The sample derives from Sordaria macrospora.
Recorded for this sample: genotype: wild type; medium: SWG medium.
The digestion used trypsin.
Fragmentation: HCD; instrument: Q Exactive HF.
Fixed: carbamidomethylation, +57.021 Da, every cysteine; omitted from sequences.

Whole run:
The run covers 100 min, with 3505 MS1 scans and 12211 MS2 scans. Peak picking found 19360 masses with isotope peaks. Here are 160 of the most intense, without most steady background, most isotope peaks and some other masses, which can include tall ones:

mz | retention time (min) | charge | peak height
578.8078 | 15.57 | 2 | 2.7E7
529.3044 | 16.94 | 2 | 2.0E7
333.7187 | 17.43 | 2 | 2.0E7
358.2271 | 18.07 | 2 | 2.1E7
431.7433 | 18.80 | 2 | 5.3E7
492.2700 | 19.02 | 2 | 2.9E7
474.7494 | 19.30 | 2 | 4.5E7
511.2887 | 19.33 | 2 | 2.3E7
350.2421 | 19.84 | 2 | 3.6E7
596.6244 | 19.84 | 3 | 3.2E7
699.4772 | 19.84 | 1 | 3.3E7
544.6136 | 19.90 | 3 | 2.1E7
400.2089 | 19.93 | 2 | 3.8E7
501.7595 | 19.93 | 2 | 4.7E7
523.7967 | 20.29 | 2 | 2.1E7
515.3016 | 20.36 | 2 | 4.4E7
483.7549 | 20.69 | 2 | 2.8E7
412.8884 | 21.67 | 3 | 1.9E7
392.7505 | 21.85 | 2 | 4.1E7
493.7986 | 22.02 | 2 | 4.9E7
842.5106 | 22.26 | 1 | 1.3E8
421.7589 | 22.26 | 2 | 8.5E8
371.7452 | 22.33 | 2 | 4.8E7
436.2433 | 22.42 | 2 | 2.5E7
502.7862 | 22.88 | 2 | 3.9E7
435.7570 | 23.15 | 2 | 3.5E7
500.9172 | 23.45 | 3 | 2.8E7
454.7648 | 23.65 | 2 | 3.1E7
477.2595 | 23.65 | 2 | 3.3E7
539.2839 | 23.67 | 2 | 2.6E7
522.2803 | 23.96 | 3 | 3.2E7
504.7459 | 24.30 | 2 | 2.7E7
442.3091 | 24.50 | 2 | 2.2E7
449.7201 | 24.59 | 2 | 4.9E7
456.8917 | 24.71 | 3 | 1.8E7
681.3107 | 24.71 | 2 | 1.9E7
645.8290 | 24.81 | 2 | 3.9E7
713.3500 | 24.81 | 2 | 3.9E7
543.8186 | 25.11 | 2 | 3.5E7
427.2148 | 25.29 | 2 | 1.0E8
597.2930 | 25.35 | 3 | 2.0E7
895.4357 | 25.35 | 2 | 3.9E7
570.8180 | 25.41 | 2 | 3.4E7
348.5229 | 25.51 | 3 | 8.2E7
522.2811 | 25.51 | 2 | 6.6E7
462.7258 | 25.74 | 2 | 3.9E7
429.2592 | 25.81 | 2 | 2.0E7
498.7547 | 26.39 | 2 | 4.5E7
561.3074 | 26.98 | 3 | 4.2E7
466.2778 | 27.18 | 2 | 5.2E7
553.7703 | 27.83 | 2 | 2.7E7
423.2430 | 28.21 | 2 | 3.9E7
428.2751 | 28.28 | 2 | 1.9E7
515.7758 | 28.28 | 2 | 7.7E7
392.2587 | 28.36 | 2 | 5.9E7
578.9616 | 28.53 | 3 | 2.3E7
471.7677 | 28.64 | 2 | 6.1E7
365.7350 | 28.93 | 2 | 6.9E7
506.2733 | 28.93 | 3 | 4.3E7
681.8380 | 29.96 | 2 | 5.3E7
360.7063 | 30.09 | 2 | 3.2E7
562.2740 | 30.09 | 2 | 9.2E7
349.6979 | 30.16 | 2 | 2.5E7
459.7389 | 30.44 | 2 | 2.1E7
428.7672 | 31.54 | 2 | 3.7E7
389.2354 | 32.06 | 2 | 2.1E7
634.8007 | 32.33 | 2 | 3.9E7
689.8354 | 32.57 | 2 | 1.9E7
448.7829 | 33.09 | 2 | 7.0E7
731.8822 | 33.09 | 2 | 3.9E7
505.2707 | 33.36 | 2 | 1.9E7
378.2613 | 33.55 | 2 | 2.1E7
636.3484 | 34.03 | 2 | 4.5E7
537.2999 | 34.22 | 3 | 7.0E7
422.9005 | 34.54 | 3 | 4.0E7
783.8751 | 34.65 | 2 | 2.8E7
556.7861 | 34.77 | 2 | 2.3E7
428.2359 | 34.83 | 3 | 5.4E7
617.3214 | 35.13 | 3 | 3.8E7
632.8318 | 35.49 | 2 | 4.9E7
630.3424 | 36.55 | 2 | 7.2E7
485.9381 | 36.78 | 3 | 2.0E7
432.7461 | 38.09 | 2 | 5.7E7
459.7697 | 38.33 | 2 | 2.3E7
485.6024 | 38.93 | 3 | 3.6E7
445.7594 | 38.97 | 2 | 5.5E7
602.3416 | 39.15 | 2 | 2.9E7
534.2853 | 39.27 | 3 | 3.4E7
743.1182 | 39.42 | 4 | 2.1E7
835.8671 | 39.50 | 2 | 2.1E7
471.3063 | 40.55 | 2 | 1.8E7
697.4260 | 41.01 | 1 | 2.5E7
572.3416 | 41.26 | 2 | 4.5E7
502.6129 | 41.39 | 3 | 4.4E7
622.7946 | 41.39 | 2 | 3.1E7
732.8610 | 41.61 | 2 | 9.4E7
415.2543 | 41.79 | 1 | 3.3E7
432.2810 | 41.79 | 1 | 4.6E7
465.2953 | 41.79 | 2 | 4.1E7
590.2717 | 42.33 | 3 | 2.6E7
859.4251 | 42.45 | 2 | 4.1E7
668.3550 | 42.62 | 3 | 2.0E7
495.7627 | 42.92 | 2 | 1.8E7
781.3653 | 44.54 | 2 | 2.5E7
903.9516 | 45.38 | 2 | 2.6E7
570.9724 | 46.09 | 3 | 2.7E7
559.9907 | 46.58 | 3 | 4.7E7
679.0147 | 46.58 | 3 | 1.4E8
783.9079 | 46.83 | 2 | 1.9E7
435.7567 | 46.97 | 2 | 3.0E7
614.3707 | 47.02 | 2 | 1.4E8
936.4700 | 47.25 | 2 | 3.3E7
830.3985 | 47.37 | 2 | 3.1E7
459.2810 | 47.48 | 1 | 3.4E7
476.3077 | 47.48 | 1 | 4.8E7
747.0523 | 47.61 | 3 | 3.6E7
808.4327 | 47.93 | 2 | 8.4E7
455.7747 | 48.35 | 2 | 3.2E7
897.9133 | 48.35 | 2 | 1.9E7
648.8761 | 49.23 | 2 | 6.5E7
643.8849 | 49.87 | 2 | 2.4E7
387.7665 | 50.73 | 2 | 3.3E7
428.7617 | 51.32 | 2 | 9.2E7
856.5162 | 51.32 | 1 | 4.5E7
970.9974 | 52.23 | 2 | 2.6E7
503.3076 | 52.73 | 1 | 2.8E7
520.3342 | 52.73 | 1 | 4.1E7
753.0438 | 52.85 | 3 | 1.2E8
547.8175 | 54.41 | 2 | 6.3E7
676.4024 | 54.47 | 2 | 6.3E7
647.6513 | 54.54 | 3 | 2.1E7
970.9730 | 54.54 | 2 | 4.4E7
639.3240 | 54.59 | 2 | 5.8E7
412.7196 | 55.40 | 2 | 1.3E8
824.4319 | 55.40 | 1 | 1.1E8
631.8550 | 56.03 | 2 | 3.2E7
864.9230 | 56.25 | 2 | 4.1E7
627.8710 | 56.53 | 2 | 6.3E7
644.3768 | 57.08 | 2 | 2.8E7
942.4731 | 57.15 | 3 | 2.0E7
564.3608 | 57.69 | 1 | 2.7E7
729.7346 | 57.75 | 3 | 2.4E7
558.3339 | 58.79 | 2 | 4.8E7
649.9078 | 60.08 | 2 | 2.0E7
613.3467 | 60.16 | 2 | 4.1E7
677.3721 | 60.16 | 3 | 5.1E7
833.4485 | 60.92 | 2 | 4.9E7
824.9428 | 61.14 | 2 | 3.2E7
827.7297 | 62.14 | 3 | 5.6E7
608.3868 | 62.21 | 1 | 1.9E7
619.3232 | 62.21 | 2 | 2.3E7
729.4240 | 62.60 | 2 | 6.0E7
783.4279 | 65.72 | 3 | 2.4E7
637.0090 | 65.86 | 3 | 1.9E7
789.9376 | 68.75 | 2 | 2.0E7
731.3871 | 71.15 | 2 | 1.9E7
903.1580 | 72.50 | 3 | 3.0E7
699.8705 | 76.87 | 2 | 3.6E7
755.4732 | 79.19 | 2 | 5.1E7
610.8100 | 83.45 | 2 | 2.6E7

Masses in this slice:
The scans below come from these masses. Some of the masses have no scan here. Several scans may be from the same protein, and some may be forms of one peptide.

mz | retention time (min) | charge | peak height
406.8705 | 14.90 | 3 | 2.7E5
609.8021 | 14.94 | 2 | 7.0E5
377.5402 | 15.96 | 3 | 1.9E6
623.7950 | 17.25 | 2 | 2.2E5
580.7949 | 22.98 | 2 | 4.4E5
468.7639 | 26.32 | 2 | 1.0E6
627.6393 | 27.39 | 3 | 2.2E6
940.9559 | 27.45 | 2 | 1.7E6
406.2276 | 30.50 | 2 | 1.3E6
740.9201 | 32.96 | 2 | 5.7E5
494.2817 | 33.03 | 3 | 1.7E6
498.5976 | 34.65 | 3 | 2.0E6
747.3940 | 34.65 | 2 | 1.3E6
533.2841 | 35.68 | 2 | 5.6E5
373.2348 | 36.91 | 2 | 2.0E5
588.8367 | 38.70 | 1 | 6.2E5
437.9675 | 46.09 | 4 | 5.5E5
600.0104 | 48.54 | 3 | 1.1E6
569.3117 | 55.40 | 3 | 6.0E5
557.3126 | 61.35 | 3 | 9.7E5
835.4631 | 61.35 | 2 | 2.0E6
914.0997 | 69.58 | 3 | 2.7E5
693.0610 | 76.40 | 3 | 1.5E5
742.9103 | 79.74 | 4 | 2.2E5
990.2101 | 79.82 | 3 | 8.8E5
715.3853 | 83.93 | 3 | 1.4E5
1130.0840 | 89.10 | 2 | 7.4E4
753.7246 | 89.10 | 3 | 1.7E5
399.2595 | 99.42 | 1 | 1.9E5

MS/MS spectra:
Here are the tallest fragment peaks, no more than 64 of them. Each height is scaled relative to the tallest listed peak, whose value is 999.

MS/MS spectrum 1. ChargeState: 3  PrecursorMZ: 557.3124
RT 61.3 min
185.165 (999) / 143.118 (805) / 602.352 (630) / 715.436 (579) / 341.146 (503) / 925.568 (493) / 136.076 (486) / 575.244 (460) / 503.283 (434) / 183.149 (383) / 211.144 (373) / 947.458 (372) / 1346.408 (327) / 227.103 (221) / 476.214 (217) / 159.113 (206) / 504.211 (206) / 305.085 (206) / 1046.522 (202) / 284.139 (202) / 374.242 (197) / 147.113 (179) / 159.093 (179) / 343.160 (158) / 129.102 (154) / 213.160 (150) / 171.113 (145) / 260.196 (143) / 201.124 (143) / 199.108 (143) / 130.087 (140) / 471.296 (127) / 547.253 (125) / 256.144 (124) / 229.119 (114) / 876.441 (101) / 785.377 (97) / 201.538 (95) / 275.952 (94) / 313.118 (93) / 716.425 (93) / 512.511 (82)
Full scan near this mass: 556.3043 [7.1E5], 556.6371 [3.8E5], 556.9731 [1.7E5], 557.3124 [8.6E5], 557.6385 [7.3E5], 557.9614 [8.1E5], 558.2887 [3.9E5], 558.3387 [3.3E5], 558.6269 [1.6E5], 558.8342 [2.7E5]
Explained peaks: 129.102 [y_1-H2O] | 130.087 [y_1-NH3] | 136.076 [Imm-Y] | 143.118 [a_2] | 147.113 [y_1] | 171.113 [b_2] | 260.196 [y_2] | 341.146 [internal-PEN] | 343.160 [internal-VEN] | 374.242 [y_3] | 503.283 [y_4] | 504.211 [internal-PENY] | 575.244 [internal-PENYA] | 602.352 [y_5] | 715.436 [y_6] | 925.568 [y_8]
Best candidate: GLPENYAPLLVENIK, probability 99%
From: Probable electron transfer flavoprotein subunit alpha (SMACR_01843, A0A8S9A3W1)

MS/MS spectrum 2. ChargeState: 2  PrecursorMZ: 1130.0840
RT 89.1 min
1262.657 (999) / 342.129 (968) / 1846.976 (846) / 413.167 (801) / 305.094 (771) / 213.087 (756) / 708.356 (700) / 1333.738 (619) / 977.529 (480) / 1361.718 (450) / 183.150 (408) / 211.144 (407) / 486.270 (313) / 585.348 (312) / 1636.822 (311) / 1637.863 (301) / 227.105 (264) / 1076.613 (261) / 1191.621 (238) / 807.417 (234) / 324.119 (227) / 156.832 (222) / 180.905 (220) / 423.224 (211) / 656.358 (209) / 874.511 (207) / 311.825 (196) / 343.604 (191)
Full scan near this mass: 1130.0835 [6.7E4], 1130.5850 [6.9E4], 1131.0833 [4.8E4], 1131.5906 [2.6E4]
Explained peaks: 183.150 [internal-PI-CO] | 211.144 [internal-PI] | 213.087 [b_2] | 324.119 [b_3-H2O] | 342.129 [b_3] | 413.167 [b_4] | 423.224 [y_3] | 486.270 [internal-PIFQ] | 708.356 [y_6] | 807.417 [y_7] | 977.529 [y_9] | 1191.621 [y_11] | 1262.657 [y_12] | 1361.718 [y_13] | 1846.976 [y_17]
Best candidate: DPEAPIFQVADVGLVGDLFEK, probability 99%
From: Probable electron transfer flavoprotein subunit alpha (SMACR_01843, A0A8S9A3W1)

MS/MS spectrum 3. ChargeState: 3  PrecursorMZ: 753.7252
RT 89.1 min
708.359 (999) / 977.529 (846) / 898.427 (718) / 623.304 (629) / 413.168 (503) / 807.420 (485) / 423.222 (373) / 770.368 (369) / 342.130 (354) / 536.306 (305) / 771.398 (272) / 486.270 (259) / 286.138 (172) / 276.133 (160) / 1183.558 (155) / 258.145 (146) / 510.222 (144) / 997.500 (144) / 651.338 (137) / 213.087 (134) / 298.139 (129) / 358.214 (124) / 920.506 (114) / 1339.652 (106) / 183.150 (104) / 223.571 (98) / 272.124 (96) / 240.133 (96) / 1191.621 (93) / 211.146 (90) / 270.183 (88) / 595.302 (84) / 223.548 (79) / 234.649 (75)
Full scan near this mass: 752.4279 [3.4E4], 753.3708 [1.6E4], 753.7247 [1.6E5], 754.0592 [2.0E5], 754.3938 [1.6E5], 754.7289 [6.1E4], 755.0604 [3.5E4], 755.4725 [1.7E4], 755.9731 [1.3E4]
The same neutral mass as scan 2, in a different charge state and at about the same time. The peaks in common include that scan's b_2, b_3, b_4, y_3, y_6, y_7, y_9 and y_11.
Explained peaks: 183.150 [internal-PI-CO] | 211.146 [internal-PI] | 213.087 [b_2] | 258.145 [y_2-H2O] | 270.183 [internal-VGL] | 272.124 [internal-DVG] | 276.133 [internal-FQ] | 286.138 [internal-VAD] | 298.139 [internal-PEA] | 342.130 [b_3] | 358.214 [internal-PIF] | 413.168 [b_4] | 423.222 [y_3] | 486.270 [internal-PIFQ] | 510.222 [b_5] | 536.306 [y_4] | 623.304 [b_6] | 651.338 [y_5] | 708.359 [y_6] | 770.368 [b_7] | 807.420 [y_7] | 898.427 [b_8] | 920.506 [y_8] | 977.529 [y_9] | 997.500 [b_9] | 1183.558 [b_11] | 1191.621 [y_11] | 1339.652 [b_13]
Best candidate: DPEAPIFQVADVGLVGDLFEK, probability 98%
From: Probable electron transfer flavoprotein subunit alpha (SMACR_01843, A0A8S9A3W1)

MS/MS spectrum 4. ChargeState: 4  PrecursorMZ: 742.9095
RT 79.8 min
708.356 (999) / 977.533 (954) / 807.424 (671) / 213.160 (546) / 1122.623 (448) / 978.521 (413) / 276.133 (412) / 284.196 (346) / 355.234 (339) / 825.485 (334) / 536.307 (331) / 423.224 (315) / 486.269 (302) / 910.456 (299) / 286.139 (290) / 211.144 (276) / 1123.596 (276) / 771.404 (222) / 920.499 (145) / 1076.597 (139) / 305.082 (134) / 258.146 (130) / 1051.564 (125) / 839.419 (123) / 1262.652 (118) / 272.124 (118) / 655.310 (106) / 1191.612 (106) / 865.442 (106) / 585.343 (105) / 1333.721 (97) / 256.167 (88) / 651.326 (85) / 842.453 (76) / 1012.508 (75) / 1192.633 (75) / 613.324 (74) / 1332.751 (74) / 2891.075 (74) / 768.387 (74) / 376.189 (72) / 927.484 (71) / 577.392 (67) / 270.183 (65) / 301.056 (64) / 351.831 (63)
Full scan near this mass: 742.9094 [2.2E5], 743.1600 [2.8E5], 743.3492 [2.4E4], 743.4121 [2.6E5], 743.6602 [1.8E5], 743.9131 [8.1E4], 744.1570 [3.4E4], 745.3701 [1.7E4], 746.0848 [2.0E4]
Compared with scan 3, the neutral mass is about 709.46 Da heavier. Recurring here: that scan's y_3, y_4, y_5, y_6, y_7, y_8, y_9 and y_11. Shifted by that mass: scan 3's b_3 to 1051.564 (b_10 here), b_4 to 1122.623 (b_11 here), b_6 to 1332.751 (b_13 here).
Explained peaks: 211.144 [internal-PI] | 213.160 [b_2] | 256.167 [internal-IAA] | 258.146 [y_2-H2O] | 270.183 [internal-VGL] | 272.124 [internal-DVG] | 276.133 [internal-FQ] | 284.196 [b_3] | 286.139 [internal-VAD] | 355.234 [b_4] | 376.189 [internal-DLF] | 423.224 [y_3] | 486.269 [internal-PIFQ] | 536.307 [y_4] | 585.343 [internal-PIFQV] | 651.326 [y_5] | 708.356 [y_6] | 807.424 [y_7] | 825.485 [b_8] | 920.499 [y_8] | 977.533 [y_9] | 1051.564 [b_10] | 1076.597 [y_10] | 1122.623 [b_11] | 1191.612 [y_11] | 1262.652 [y_12] | 1332.751 [b_13]
Best candidate: VIAAINKDPEAPIFQVADVGLVGDLFEK, probability 99%
From: Probable electron transfer flavoprotein subunit alpha (SMACR_01843, A0A8S9A3W1)

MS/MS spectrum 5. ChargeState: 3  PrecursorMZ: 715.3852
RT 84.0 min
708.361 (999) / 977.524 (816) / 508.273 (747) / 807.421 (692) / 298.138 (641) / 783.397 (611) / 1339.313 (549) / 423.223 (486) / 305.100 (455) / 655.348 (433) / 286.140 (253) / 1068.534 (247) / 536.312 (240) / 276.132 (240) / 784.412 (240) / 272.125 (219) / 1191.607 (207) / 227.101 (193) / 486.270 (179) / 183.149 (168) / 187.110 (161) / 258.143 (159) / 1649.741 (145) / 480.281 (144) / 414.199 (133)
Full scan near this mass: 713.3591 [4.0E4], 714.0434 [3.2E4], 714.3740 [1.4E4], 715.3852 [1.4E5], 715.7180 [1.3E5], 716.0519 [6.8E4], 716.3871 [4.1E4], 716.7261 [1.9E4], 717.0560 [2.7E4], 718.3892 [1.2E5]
Relative to scan 2, this peptide measures about 115.02 Da lighter. The peaks in common include that scan's y_3, y_6, y_7, y_9 and y_11.
Explained peaks: 227.101 [b_2] | 258.143 [y_2-H2O] | 272.125 [internal-DVG] | 276.132 [internal-FQ] | 286.140 [internal-VAD] | 298.138 [b_3] | 414.199 [internal-QVAD] | 423.223 [y_3] | 480.281 [a_5] | 486.270 [internal-PIFQ] | 508.273 [b_5] | 536.312 [y_4] | 655.348 [b_6] | 708.361 [y_6] | 783.397 [b_7] | 807.421 [y_7] | 977.524 [y_9] | 1068.534 [b_10] | 1191.607 [y_11]
Best candidate: PEAPIFQVADVGLVGDLFEK, probability 99%
From: Probable electron transfer flavoprotein subunit alpha (SMACR_01843, A0A8S9A3W1)

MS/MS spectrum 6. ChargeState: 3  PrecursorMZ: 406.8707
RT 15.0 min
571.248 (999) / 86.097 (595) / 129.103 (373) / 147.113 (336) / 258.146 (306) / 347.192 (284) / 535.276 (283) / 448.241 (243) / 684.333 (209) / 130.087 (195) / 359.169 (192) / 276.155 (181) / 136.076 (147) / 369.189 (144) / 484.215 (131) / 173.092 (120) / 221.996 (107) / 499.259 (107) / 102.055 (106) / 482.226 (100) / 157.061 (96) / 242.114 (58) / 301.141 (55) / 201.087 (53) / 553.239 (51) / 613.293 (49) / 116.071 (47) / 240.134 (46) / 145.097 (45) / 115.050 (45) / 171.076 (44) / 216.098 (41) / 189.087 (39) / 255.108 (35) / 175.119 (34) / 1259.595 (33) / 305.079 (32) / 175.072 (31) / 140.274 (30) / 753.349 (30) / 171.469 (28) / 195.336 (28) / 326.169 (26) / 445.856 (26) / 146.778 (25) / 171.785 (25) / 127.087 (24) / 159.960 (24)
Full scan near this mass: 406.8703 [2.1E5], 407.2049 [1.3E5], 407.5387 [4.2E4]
Explained peaks: 86.097 [Imm-L/I] | 102.055 [Imm-E] | 129.103 [y_1-H2O] | 130.087 [y_1-NH3] | 145.097 [internal-TA-CO] | 147.113 [y_1] | 171.076 [internal-ST-H2O] | 173.092 [internal-TA] | 175.072 [a_2] | 189.087 [internal-ST] | 201.087 [internal-AE] | 258.146 [y_2-H2O] | 276.155 [y_2] | 326.169 [internal-PDL] | 347.192 [y_3] | 359.169 [b_3] | 369.189 [internal-DRP] | 448.241 [y_4] | 484.215 [internal-DRPD] | 535.276 [y_5] | 553.239 [b_5-H2O] | 571.248 [b_5] | 684.333 [b_6] | 753.349 [b_7-H2O]
Best candidate: SDRPDLSTAEK, probability 99%
From: Probable electron transfer flavoprotein subunit alpha (SMACR_01843, A0A8S9A3W1)

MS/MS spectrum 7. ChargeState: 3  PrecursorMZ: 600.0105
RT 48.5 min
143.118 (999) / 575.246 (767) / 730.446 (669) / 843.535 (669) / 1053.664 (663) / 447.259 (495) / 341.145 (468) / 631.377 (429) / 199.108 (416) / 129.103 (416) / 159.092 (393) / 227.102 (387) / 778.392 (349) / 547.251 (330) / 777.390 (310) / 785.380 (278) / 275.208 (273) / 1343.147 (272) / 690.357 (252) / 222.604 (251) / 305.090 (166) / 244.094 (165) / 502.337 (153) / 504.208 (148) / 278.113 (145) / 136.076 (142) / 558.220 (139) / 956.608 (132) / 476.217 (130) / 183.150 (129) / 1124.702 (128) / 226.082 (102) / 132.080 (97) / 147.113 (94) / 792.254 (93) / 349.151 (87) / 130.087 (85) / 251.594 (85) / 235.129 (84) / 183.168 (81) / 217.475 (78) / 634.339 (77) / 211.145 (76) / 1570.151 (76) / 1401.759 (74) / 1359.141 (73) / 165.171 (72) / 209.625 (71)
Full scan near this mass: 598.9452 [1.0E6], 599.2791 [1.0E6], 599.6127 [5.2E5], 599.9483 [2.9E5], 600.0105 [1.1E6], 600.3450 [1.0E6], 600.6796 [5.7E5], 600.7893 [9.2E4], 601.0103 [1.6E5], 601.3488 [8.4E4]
Against scan 1, this peptide measures about 128.09 Da heavier. The peaks in common include that scan's y_1. Shifted by that mass: that scan's y_3 to 502.337 (y_4 here), y_4 to 631.377 (y_5 here), y_5 to 730.446 (y_6 here), y_6 to 843.535 (y_7 here), y_8 to 1053.664 (y_9 here).
Explained peaks: 129.103 [y_1-H2O] | 130.087 [y_1-NH3] | 136.076 [Imm-Y] | 143.118 [a_2] | 147.113 [y_1] | 275.208 [y_2] | 341.145 [internal-PEN] | 349.151 [internal-NYA] | 502.337 [y_4] | 504.208 [internal-PENY] | 575.246 [internal-PENYA] | 631.377 [y_5] | 730.446 [y_6] | 843.535 [y_7] | 956.608 [y_8] | 1053.664 [y_9] | 1124.702 [y_10]
Best candidate: GLPENYAPLLVENIKK, probability 99%
From: Probable electron transfer flavoprotein subunit alpha (SMACR_01843, A0A8S9A3W1)

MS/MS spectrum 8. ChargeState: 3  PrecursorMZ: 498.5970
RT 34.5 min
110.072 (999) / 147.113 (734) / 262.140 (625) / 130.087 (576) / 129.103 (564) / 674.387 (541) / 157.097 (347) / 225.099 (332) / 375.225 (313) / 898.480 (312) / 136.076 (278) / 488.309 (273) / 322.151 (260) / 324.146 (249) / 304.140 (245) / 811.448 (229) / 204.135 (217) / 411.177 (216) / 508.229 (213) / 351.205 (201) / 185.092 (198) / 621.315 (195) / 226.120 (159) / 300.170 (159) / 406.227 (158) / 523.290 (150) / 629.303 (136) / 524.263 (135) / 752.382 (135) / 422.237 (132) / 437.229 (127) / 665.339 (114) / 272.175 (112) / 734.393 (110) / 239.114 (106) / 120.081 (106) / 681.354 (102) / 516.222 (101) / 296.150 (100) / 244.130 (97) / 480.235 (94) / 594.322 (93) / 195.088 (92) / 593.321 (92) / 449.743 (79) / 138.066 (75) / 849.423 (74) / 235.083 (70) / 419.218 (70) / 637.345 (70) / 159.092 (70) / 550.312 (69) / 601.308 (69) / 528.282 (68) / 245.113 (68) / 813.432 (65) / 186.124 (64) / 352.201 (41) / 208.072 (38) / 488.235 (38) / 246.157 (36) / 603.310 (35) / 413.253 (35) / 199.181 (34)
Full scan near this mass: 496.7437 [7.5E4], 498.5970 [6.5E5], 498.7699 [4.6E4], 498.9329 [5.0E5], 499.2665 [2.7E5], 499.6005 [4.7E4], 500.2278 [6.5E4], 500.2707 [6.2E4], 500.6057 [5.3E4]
Explained peaks: 110.072 [Imm-H] | 120.081 [Imm-F] | 129.103 [y_1-H2O] | 130.087 [y_1-NH3] | 136.076 [Imm-Y] | 147.113 [y_1] | 186.124 [y_2-H2O] | 204.135 [y_2] | 226.120 [internal-ATA-H2O] | 244.130 [internal-ATA] | 351.205 [y_3] | 352.201 [internal-THI] | 406.227 [y_12+++] | 422.237 [y_4] | 516.222 [b_5] | 523.290 [y_5] | 594.322 [y_6] | 601.308 [a_6] | 629.303 [b_6] | 665.339 [b_14-H2O++] | 681.354 [y_7] | 734.393 [y_8-H2O] | 752.382 [y_8] | 813.432 [b_8]
Best candidate: GGYTHILASATAFGK, probability 99%
From: Probable electron transfer flavoprotein subunit alpha (SMACR_01843, A0A8S9A3W1)

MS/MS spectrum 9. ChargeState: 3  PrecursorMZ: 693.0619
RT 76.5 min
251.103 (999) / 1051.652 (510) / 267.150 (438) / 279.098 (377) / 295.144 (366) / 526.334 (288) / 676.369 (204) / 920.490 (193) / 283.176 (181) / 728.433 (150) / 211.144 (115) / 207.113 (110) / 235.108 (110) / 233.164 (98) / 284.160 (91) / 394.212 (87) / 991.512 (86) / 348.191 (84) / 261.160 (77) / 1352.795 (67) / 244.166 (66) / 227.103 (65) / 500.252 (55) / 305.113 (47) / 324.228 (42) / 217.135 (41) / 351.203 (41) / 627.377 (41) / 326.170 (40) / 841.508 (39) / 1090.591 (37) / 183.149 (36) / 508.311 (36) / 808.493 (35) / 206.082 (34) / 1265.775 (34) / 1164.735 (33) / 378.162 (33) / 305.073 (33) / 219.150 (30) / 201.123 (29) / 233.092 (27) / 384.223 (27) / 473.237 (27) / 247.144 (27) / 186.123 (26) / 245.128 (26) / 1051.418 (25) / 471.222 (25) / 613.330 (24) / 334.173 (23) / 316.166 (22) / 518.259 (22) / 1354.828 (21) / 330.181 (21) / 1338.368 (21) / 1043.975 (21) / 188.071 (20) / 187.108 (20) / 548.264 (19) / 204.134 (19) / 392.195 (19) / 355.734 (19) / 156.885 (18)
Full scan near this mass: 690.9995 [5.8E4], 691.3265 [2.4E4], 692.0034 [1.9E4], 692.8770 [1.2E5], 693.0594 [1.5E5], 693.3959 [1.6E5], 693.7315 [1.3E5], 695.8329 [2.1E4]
Explained peaks: 183.149 [internal-LP-CO] | 186.123 [internal-GK] | 187.108 [internal-VS] | 201.123 [internal-LS] | 207.113 [internal-SF-CO] | 211.144 [internal-LP] | 233.164 [internal-FL-CO] | 235.108 [internal-SF] | 244.166 [y_2] | 251.103 [a_2] | 261.160 [internal-FL] | 279.098 [b_2] | 283.176 [internal-PGK] | 316.166 [internal-VSF-H2O] | 324.228 [internal-LPL] | 330.181 [internal-SFL-H2O] | 334.173 [internal-VSF] | 348.191 [internal-SFL] | 378.162 [b_3] | 384.223 [internal-TPGK] | 526.334 [y_5] | 627.377 [y_6] | 728.433 [y_7] | 841.508 [y_8] | 1051.652 [y_10] | 1164.735 [y_11] | 1265.775 [y_12] | 1352.795 [y_13]
Best candidate: DYVSFLSTLPLITTPGKPK, probability 99%
From: Fe2OG dioxygenase domain-containing protein (SMACR_05272, A0A8S9A340)

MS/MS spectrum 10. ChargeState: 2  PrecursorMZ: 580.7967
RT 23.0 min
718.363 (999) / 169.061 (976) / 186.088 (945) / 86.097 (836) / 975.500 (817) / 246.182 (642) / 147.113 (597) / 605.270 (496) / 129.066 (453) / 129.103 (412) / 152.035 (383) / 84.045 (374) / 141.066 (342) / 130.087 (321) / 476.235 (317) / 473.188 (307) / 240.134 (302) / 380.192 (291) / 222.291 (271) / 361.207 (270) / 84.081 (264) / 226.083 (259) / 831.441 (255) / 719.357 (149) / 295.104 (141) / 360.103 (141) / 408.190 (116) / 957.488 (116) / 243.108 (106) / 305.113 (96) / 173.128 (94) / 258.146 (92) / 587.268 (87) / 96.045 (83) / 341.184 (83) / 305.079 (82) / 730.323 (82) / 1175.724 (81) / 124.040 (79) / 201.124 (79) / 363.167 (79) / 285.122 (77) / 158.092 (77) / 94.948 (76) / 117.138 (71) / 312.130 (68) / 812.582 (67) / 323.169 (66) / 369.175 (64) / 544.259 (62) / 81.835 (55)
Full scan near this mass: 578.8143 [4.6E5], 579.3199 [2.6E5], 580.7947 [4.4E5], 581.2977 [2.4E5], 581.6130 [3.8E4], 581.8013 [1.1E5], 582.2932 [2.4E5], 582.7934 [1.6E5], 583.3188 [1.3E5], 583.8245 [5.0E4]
Explained peaks: 84.045 [Imm-E-H2O] | 84.081 [Imm-K-NH3] | 86.097 [Imm-L/I] | 129.103 [y_1-H2O] | 130.087 [y_1-NH3] | 147.113 [y_1] | 158.092 [a_2] | 169.061 [b_2-NH3] | 173.128 [internal-SI-CO] | 186.088 [b_2] | 201.124 [internal-SI] | 226.083 [b_3-NH3] | 240.134 [internal-GSI-H2O] | 243.108 [b_3] | 246.182 [y_2] | 258.146 [internal-GSI] | 312.130 [b_4-H2O] | 360.103 [internal-EDD] | 361.207 [y_3] | 473.188 [internal-LEDD] | 476.235 [y_4] | 587.268 [y_5-H2O] | 605.270 [y_5] | 718.363 [y_6] | 831.441 [y_7] | 957.488 [y_9-H2O] | 975.500 [y_9]
Best candidate: GQGSILEDDVK, probability 99%
From: Ribosome recycling factor domain-containing protein (SMACR_08063, A0A8S8ZTE8)

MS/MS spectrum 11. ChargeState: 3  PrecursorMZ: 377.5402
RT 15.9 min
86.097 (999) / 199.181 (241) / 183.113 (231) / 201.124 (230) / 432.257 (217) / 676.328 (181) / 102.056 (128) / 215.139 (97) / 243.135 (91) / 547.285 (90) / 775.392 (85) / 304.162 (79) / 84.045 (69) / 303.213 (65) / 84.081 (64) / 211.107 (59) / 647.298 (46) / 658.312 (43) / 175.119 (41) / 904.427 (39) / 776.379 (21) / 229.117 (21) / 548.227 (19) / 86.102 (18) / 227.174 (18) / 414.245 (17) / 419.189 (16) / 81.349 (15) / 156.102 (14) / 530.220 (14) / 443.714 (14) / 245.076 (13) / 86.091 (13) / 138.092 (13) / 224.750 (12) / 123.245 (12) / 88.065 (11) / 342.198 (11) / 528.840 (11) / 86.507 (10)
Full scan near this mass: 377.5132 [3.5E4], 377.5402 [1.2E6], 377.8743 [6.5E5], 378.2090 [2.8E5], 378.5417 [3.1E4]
Explained peaks: no assignments
Best candidate: not identified

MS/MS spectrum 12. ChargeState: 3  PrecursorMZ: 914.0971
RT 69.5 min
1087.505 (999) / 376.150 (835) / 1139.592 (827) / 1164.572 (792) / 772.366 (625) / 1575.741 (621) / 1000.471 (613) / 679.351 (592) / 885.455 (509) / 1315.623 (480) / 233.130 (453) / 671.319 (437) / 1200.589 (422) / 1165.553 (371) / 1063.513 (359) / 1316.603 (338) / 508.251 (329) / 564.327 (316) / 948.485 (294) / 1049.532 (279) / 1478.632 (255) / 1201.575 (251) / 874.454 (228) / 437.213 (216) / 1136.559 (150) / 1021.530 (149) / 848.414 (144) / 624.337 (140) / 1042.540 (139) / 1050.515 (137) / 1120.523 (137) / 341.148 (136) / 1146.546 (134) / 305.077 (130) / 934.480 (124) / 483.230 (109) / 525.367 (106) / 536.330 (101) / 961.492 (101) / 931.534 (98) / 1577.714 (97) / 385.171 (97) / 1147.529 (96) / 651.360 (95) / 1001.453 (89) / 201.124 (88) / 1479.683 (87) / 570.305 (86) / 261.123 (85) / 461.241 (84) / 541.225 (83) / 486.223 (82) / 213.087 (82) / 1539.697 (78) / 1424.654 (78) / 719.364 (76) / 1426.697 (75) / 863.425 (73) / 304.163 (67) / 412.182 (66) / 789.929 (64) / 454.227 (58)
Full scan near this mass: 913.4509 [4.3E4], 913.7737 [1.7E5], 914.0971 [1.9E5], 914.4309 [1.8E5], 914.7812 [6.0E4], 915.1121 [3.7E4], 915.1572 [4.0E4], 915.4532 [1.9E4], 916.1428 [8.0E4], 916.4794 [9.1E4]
Explained peaks: 201.124 [internal-LS] | 213.087 [b_2] | 233.130 [internal-PY-CO] | 261.123 [internal-PY] | 376.150 [internal-PYD] | 385.171 [internal-PSAE] | 437.213 [y_3] | 483.230 [b_4] | 486.223 [internal-PSAET] | 508.251 [y_4] | 564.327 [internal-PNRPV] | 651.360 [a_6] | 671.319 [y_5] | 679.351 [b_6] | 772.366 [y_6] | 863.425 [b_8] | 885.455 [y_7] | 934.480 [b_9] | 1000.471 [y_8] | 1063.513 [b_10] | 1087.505 [y_9] | 1120.523 [y_20-NH3++] | 1146.546 [b_11-H2O] | 1147.529 [b_11-NH3] | 1164.572 [b_11] | 1200.589 [y_10] | 1315.623 [y_11] | 1424.654 [b_13] | 1539.697 [b_14] | 1575.741 [y_13]
Best candidate: DPNRPVPSAETPYDLSDLTYAFDR via the M+1 peak, probability 90%
From: Ribosome recycling factor domain-containing protein (SMACR_08063, A0A8S8ZTE8)

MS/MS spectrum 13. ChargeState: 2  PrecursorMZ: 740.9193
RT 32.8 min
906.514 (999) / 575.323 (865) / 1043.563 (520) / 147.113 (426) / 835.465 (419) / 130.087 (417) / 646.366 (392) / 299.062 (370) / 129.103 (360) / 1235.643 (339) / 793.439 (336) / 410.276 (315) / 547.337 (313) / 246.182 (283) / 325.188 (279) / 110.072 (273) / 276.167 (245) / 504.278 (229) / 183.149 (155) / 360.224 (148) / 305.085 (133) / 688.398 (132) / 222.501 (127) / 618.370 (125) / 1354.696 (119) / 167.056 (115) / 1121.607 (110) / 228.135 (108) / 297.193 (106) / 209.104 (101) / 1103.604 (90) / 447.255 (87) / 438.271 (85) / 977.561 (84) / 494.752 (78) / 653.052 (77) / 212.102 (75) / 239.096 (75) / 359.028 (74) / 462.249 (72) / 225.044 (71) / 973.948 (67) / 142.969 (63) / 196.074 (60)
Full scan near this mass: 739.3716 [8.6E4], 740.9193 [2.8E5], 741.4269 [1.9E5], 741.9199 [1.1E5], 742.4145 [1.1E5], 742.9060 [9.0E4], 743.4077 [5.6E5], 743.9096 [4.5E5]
Explained peaks: 110.072 [Imm-H] | 129.103 [y_1-H2O] | 130.087 [y_1-NH3] | 147.113 [y_1] | 209.104 [internal-HA] | 212.102 [internal-GGP] | 228.135 [b_3] | 246.182 [y_2] | 297.193 [a_4] | 325.188 [b_4] | 360.224 [y_3] | 410.276 [a_5] | 438.271 [b_5] | 447.255 [y_4] | 504.278 [y_5] | 547.337 [a_6] | 575.323 [b_6] | 618.370 [a_7] | 646.366 [b_7] | 688.398 [y_7] | 793.439 [b_8] | 835.465 [y_8] | 906.514 [b_9] | 977.561 [b_10] | 1043.563 [y_10] | 1103.604 [b_12-H2O] | 1121.607 [b_12] | 1235.643 [b_13]
Best candidate: LGGPIHAFIAGSNVK, probability 99%
From: Probable electron transfer flavoprotein subunit alpha (SMACR_01843, A0A8S9A3W1)

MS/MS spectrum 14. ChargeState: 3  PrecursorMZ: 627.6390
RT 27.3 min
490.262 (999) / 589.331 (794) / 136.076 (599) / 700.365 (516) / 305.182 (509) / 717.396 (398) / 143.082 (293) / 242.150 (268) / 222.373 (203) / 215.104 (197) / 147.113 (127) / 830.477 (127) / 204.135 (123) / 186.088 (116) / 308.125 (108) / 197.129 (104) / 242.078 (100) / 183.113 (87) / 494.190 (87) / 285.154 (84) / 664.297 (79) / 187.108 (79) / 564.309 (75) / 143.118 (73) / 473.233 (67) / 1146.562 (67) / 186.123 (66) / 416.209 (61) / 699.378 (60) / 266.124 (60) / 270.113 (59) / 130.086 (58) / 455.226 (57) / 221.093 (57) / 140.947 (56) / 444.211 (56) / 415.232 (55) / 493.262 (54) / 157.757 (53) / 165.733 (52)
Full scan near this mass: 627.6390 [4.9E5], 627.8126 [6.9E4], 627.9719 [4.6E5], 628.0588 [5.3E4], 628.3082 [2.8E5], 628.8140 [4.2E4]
Explained peaks: 130.086 [y_1-NH3] | 136.076 [Imm-Y] | 143.082 [b_2] | 147.113 [y_1] | 186.088 [internal-GQ] | 186.123 [y_2-H2O] | 187.108 [y_2-NH3] | 204.135 [y_2] | 215.104 [internal-VD] | 221.093 [internal-GY] | 242.150 [b_3] | 285.154 [internal-QVG] | 305.182 [y_3] | 308.125 [internal-SGY] | 415.232 [y_4-H2O] | 416.209 [y_4-NH3] | 444.211 [b_5] | 473.233 [y_5-NH3] | 490.262 [y_5] | 589.331 [y_6] | 664.297 [b_7] | 699.378 [y_7-H2O] | 700.365 [y_7-NH3] | 717.396 [y_7] | 830.477 [y_8] | 1146.562 [y_11]
Best candidate: AAVDSGYADNSLQVGQTGK, probability 99%
From: Probable electron transfer flavoprotein subunit alpha (SMACR_01843, A0A8S9A3W1)

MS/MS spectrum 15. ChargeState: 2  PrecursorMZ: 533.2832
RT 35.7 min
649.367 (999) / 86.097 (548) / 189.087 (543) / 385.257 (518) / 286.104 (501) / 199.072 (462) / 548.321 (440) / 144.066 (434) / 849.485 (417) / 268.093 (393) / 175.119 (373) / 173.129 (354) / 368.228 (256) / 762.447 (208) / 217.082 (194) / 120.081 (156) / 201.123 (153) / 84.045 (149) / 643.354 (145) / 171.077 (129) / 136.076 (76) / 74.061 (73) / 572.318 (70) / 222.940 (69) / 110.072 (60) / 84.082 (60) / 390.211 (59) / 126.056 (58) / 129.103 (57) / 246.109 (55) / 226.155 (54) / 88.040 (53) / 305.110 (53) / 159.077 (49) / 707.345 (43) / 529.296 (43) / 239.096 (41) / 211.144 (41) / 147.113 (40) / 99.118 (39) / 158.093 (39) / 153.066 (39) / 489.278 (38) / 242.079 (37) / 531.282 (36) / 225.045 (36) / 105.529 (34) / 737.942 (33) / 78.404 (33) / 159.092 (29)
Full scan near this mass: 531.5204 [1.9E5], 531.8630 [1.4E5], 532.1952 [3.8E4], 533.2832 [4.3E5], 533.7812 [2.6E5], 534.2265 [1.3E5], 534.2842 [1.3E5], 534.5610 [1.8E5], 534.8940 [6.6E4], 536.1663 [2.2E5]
Explained peaks: 74.061 [Imm-T] | 86.097 [Imm-L/I] | 88.040 [a_1] | 136.076 [Imm-Y] | 158.093 [y_1-NH3] | 173.129 [internal-SL-CO] | 175.119 [y_1] | 189.087 [a_2] | 199.072 [b_2-H2O] | 201.123 [internal-SL] | 211.144 [internal-PL] | 217.082 [b_2] | 286.104 [b_3-H2O] | 368.228 [y_3-NH3] | 385.257 [y_3] | 548.321 [y_4] | 649.367 [y_5] | 762.447 [y_6] | 849.485 [y_7]
Best candidate: DTSLTYPLR, probability 99%
From: Ribosome recycling factor domain-containing protein (SMACR_08063, A0A8S8ZTE8)

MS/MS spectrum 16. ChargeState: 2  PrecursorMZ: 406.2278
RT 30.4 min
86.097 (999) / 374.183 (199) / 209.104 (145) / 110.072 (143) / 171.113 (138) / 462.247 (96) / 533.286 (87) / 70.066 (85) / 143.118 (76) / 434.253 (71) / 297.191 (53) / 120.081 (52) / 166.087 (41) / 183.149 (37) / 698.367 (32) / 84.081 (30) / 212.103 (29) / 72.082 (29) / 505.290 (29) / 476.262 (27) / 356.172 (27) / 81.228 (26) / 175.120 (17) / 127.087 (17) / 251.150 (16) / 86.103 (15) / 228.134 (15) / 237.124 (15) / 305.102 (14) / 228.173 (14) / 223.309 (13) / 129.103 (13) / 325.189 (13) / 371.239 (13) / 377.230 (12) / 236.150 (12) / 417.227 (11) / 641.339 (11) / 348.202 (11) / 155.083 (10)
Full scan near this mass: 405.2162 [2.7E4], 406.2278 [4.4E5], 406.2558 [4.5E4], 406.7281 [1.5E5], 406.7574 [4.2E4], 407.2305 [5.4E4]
Compared with scan 13, this peptide measures about 669.38 Da lighter. Shared peaks include scan 13's b_3 and b_4. Shifted by that mass: scan 13's y_8 to 166.087 (y_1 here), y_10 to 374.183 (y_3 here).
Explained peaks: 70.066 [Imm-P] | 86.097 [Imm-L/I] | 110.072 [Imm-H] | 120.081 [Imm-F] | 127.087 [internal-GP-CO] | 143.118 [a_2] | 155.083 [internal-GP] | 166.087 [y_1] | 171.113 [b_2] | 209.104 [internal-HA] | 212.103 [internal-GGP] | 228.134 [b_3] | 237.124 [y_2] | 251.150 [internal-IH] | 297.191 [a_4] | 325.189 [b_4] | 348.202 [internal-PIH] | 356.172 [y_3-H2O] | 374.183 [y_3] | 641.339 [y_6] | 698.367 [y_7]
Best candidate: LGGPIHAF, probability 99%
From: Probable electron transfer flavoprotein subunit alpha (SMACR_01843, A0A8S9A3W1)

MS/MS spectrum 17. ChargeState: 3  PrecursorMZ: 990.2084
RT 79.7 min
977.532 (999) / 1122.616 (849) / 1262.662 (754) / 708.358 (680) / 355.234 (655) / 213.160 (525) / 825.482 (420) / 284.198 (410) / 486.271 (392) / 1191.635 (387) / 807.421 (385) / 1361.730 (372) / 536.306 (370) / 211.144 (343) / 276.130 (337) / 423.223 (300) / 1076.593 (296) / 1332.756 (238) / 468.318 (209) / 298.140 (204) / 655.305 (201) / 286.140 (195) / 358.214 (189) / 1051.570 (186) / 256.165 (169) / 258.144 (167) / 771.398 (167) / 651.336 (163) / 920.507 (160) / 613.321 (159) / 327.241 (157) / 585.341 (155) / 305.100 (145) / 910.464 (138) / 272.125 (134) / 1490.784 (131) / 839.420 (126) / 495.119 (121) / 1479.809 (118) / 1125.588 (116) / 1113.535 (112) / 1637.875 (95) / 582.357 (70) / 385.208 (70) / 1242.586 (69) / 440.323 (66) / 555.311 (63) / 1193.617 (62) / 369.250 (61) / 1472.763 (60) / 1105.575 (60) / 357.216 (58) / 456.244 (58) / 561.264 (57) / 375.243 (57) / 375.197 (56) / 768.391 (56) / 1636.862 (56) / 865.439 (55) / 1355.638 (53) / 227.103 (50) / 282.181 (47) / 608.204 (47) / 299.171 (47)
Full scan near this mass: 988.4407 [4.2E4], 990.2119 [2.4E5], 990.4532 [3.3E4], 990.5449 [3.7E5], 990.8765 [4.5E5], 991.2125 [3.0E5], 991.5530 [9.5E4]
Same neutral mass as scan 4, in a different charge state and at about the same time. Recurring here: scan 4's y_5, y_6, y_7, y_8, y_9, y_10, y_11 and y_12.
Explained peaks: 211.144 [internal-PI] | 213.160 [b_2] | 227.103 [internal-PE] | 256.165 [internal-IAA] | 258.144 [y_2-H2O] | 272.125 [internal-DVG] | 282.181 [internal-API] | 284.198 [b_3] | 286.140 [internal-VAD] | 298.140 [internal-PEA] | 299.171 [internal-AIN] | 327.241 [a_4] | 355.234 [b_4] | 358.214 [internal-PIF] | 369.250 [internal-IAAI] | 385.208 [internal-VADV] | 423.223 [y_3] | 440.323 [a_5] | 468.318 [b_5] | 486.271 [internal-PIFQ] | 536.306 [y_4] | 582.357 [b_6] | 585.341 [internal-PIFQV] | 651.336 [y_5] | 708.358 [y_6] | 807.421 [y_7] | 825.482 [b_8] | 920.507 [y_8] | 977.532 [y_9] | 1051.570 [b_10] | 1076.593 [y_10] | 1105.575 [b_11-NH3] | 1122.616 [b_11] | 1191.635 [y_11] | 1262.662 [y_12] | 1332.756 [b_13] | 1361.730 [y_13] | 1472.763 [y_14-NH3] | 1479.809 [b_14] | 1636.862 [y_15] | 1637.875 [y_15 iso1]
Best candidate: VIAAINKDPEAPIFQVADVGLVGDLFEK, probability 99%
From: Probable electron transfer flavoprotein subunit alpha (SMACR_01843, A0A8S9A3W1)

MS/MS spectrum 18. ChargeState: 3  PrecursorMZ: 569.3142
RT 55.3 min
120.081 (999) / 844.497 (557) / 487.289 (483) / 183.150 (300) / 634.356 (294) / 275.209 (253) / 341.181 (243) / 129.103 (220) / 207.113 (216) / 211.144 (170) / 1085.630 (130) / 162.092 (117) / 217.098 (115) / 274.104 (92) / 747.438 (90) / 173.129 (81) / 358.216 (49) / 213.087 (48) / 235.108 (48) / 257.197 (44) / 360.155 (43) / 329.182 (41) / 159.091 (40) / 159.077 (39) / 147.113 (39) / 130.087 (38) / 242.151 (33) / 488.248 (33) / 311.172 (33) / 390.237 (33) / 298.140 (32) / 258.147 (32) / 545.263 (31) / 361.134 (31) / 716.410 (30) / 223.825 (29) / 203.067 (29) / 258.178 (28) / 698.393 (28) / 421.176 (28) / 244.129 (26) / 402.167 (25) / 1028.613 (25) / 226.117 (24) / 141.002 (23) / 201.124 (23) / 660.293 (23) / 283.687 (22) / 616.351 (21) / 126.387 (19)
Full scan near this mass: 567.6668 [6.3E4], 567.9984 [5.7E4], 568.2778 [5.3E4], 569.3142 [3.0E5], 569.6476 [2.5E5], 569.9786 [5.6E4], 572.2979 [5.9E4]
Explained peaks: 120.081 [Imm-F] | 129.103 [y_1-H2O] | 130.087 [y_1-NH3] | 147.113 [y_1] | 159.077 [internal-SA] | 173.129 [internal-SI-CO] | 183.150 [internal-LP-CO] | 201.124 [internal-SI] | 203.067 [internal-DS] | 207.113 [a_2] | 211.144 [internal-LP] | 213.087 [internal-PD] | 217.098 [b_2-H2O] | 235.108 [b_2] | 242.151 [internal-IGA] | 244.129 [internal-DK] | 257.197 [y_2-H2O] | 258.147 [internal-SIG] | 258.178 [y_2-NH3] | 274.104 [internal-SAD] | 275.209 [y_2] | 329.182 [internal-SIGA] | 341.181 [internal-PDK] | 358.216 [internal-PIF] | 360.155 [internal-FPD] | 361.134 [internal-SADS] | 390.237 [y_3] | 421.176 [b_4] | 487.289 [y_4] | 488.248 [internal-FPDK] | 616.351 [y_5-H2O] | 634.356 [y_5] | 660.293 [b_7-H2O] | 747.438 [y_6] | 844.497 [y_7] | 1028.613 [y_9] | 1085.630 [y_10]
Best candidate: FSADSIGALPIFPDKK, probability 99%
From: Ribosome recycling factor domain-containing protein (SMACR_08063, A0A8S8ZTE8)

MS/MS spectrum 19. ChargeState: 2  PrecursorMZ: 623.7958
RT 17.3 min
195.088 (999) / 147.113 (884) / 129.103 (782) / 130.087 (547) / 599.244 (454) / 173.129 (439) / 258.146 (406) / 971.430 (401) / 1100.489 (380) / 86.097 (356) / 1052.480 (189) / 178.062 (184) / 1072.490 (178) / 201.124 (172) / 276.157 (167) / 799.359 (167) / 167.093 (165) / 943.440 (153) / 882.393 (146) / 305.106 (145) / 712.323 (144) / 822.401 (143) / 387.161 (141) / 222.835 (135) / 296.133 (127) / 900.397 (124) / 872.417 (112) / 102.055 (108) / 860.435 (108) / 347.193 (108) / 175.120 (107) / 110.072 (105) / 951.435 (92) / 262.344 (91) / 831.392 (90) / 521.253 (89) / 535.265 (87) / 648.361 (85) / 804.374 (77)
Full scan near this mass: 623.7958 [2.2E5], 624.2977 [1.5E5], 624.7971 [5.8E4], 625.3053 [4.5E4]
Compared with scan 6, this peptide measures about 27.99 Da heavier. The peaks in common include scan 6's y_1, y_2, y_3 and y_5. Moved by the same mass: scan 6's b_3 to 387.161, b_5 to 599.244, b_6 to 712.323.
Explained peaks: 86.097 [Imm-L/I] | 102.055 [Imm-E] | 129.103 [y_1-H2O] | 130.087 [y_1-NH3] | 147.113 [y_1] | 173.129 [internal-LS-CO] | 201.124 [internal-LS] | 258.146 [y_2-H2O] | 276.157 [y_2] | 347.193 [y_3] | 387.161 [b_3] | 535.265 [y_5] | 599.244 [b_5] | 648.361 [y_6] | 712.323 [b_6] | 799.359 [b_7] | 860.435 [y_8] | 872.417 [a_8] | 882.393 [b_8-H2O] | 900.397 [b_8] | 971.430 [b_9] | 1072.490 [a_10] | 1100.489 [b_10]
Best candidate: [+27.9949]-SDRPDLSTAEK, probability 65%; or S[+27.9949]DRPDLSTAEK, probability 20%
From: Probable electron transfer flavoprotein subunit alpha (SMACR_01843, A0A8S9A3W1)

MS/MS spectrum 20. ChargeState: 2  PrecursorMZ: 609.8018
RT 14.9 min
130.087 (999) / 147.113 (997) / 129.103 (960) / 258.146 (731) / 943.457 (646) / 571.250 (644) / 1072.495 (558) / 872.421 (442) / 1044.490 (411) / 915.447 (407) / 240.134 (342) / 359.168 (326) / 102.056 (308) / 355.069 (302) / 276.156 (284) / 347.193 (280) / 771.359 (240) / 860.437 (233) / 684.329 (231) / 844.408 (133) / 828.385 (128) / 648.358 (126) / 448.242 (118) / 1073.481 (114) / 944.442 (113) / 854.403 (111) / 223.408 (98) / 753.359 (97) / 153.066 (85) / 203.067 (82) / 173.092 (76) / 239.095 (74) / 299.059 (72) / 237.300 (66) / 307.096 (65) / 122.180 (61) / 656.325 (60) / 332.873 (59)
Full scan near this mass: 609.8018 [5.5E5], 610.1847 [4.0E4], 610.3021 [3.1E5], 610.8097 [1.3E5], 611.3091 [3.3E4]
The same neutral mass as scan 6, at another charge and at about the same time. The peaks in common include scan 6's b_3, b_5, b_6, y_1, y_2, y_3 and y_4.
Explained peaks: 102.056 [Imm-E] | 129.103 [y_1-H2O] | 130.087 [y_1-NH3] | 147.113 [y_1] | 173.092 [internal-TA] | 203.067 [b_2] | 258.146 [y_2-H2O] | 276.156 [y_2] | 347.193 [y_3] | 359.168 [b_3] | 448.242 [y_4] | 571.250 [b_5] | 648.358 [y_6] | 684.329 [b_6] | 753.359 [b_7-H2O] | 771.359 [b_7] | 854.403 [b_8-H2O] | 860.437 [y_8] | 872.421 [b_8] | 943.457 [b_9] | 1072.495 [b_10]
Best candidate: SDRPDLSTAEK, probability 99%
From: Probable electron transfer flavoprotein subunit alpha (SMACR_01843, A0A8S9A3W1)

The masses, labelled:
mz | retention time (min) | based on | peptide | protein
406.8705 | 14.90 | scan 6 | SDRPDLSTAEK | Probable electron transfer flavoprotein subunit alpha (A0A8S9A3W1)
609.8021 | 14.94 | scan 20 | SDRPDLSTAEK | Probable electron transfer flavoprotein subunit alpha (A0A8S9A3W1)
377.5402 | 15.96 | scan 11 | unlabelled | -
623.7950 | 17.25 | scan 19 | [+27.9949]-SDRPDLSTAEK (site uncertain) | Probable electron transfer flavoprotein subunit alpha (A0A8S9A3W1)
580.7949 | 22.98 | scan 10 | GQGSILEDDVK | Ribosome recycling factor domain-containing protein (A0A8S8ZTE8)
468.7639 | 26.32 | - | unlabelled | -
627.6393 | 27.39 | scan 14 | AAVDSGYADNSLQVGQTGK | Probable electron transfer flavoprotein subunit alpha (A0A8S9A3W1)
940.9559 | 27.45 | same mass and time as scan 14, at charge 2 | AAVDSGYADNSLQVGQTGK | Probable electron transfer flavoprotein subunit alpha (A0A8S9A3W1)
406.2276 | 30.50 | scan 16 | LGGPIHAF | Probable electron transfer flavoprotein subunit alpha (A0A8S9A3W1)
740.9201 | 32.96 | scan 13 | LGGPIHAFIAGSNVK | Probable electron transfer flavoprotein subunit alpha (A0A8S9A3W1)
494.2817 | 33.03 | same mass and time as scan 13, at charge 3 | LGGPIHAFIAGSNVK | Probable electron transfer flavoprotein subunit alpha (A0A8S9A3W1)
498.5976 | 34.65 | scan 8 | GGYTHILASATAFGK | Probable electron transfer flavoprotein subunit alpha (A0A8S9A3W1)
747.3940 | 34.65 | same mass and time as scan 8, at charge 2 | GGYTHILASATAFGK | Probable electron transfer flavoprotein subunit alpha (A0A8S9A3W1)
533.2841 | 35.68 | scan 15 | DTSLTYPLR | Ribosome recycling factor domain-containing protein (A0A8S8ZTE8)
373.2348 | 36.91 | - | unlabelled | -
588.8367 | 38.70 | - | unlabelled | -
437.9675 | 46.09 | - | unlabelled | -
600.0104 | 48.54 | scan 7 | GLPENYAPLLVENIKK | Probable electron transfer flavoprotein subunit alpha (A0A8S9A3W1)
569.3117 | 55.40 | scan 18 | FSADSIGALPIFPDKK | Ribosome recycling factor domain-containing protein (A0A8S8ZTE8)
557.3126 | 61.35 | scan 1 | GLPENYAPLLVENIK | Probable electron transfer flavoprotein subunit alpha (A0A8S9A3W1)
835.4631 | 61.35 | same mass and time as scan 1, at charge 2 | GLPENYAPLLVENIK | Probable electron transfer flavoprotein subunit alpha (A0A8S9A3W1)
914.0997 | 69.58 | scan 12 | DPNRPVPSAETPYDLSDLTYAFDR via the M+1 peak | Ribosome recycling factor domain-containing protein (A0A8S8ZTE8)
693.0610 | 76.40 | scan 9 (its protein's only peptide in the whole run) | DYVSFLSTLPLITTPGKPK | Fe2OG dioxygenase domain-containing protein (A0A8S9A340) (rests on one peptide)
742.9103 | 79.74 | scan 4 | VIAAINKDPEAPIFQVADVGLVGDLFEK | Probable electron transfer flavoprotein subunit alpha (A0A8S9A3W1)
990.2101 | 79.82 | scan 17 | VIAAINKDPEAPIFQVADVGLVGDLFEK | Probable electron transfer flavoprotein subunit alpha (A0A8S9A3W1)
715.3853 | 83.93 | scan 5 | PEAPIFQVADVGLVGDLFEK | Probable electron transfer flavoprotein subunit alpha (A0A8S9A3W1)
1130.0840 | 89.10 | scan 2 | DPEAPIFQVADVGLVGDLFEK | Probable electron transfer flavoprotein subunit alpha (A0A8S9A3W1)
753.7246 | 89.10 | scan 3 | DPEAPIFQVADVGLVGDLFEK | Probable electron transfer flavoprotein subunit alpha (A0A8S9A3W1)
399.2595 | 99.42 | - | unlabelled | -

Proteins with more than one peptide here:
- Scans 1, 2, 3, 4, 5, 6, 7, 8, 13, 14, 16, 17, 19 and 20: 10 peptides of Probable electron transfer flavoprotein subunit alpha (SMACR_01843, A0A8S9A3W1). These scans cover residues 62-76, 102-132, 222-232, 266-284 and 311-338 of its 349 residues.
- Scans 10, 12, 15 and 18: 4 peptides of Ribosome recycling factor domain-containing protein (SMACR_08063, A0A8S8ZTE8). These scans cover residues 111-134, 152-176 and 271-281 of its 313 residues.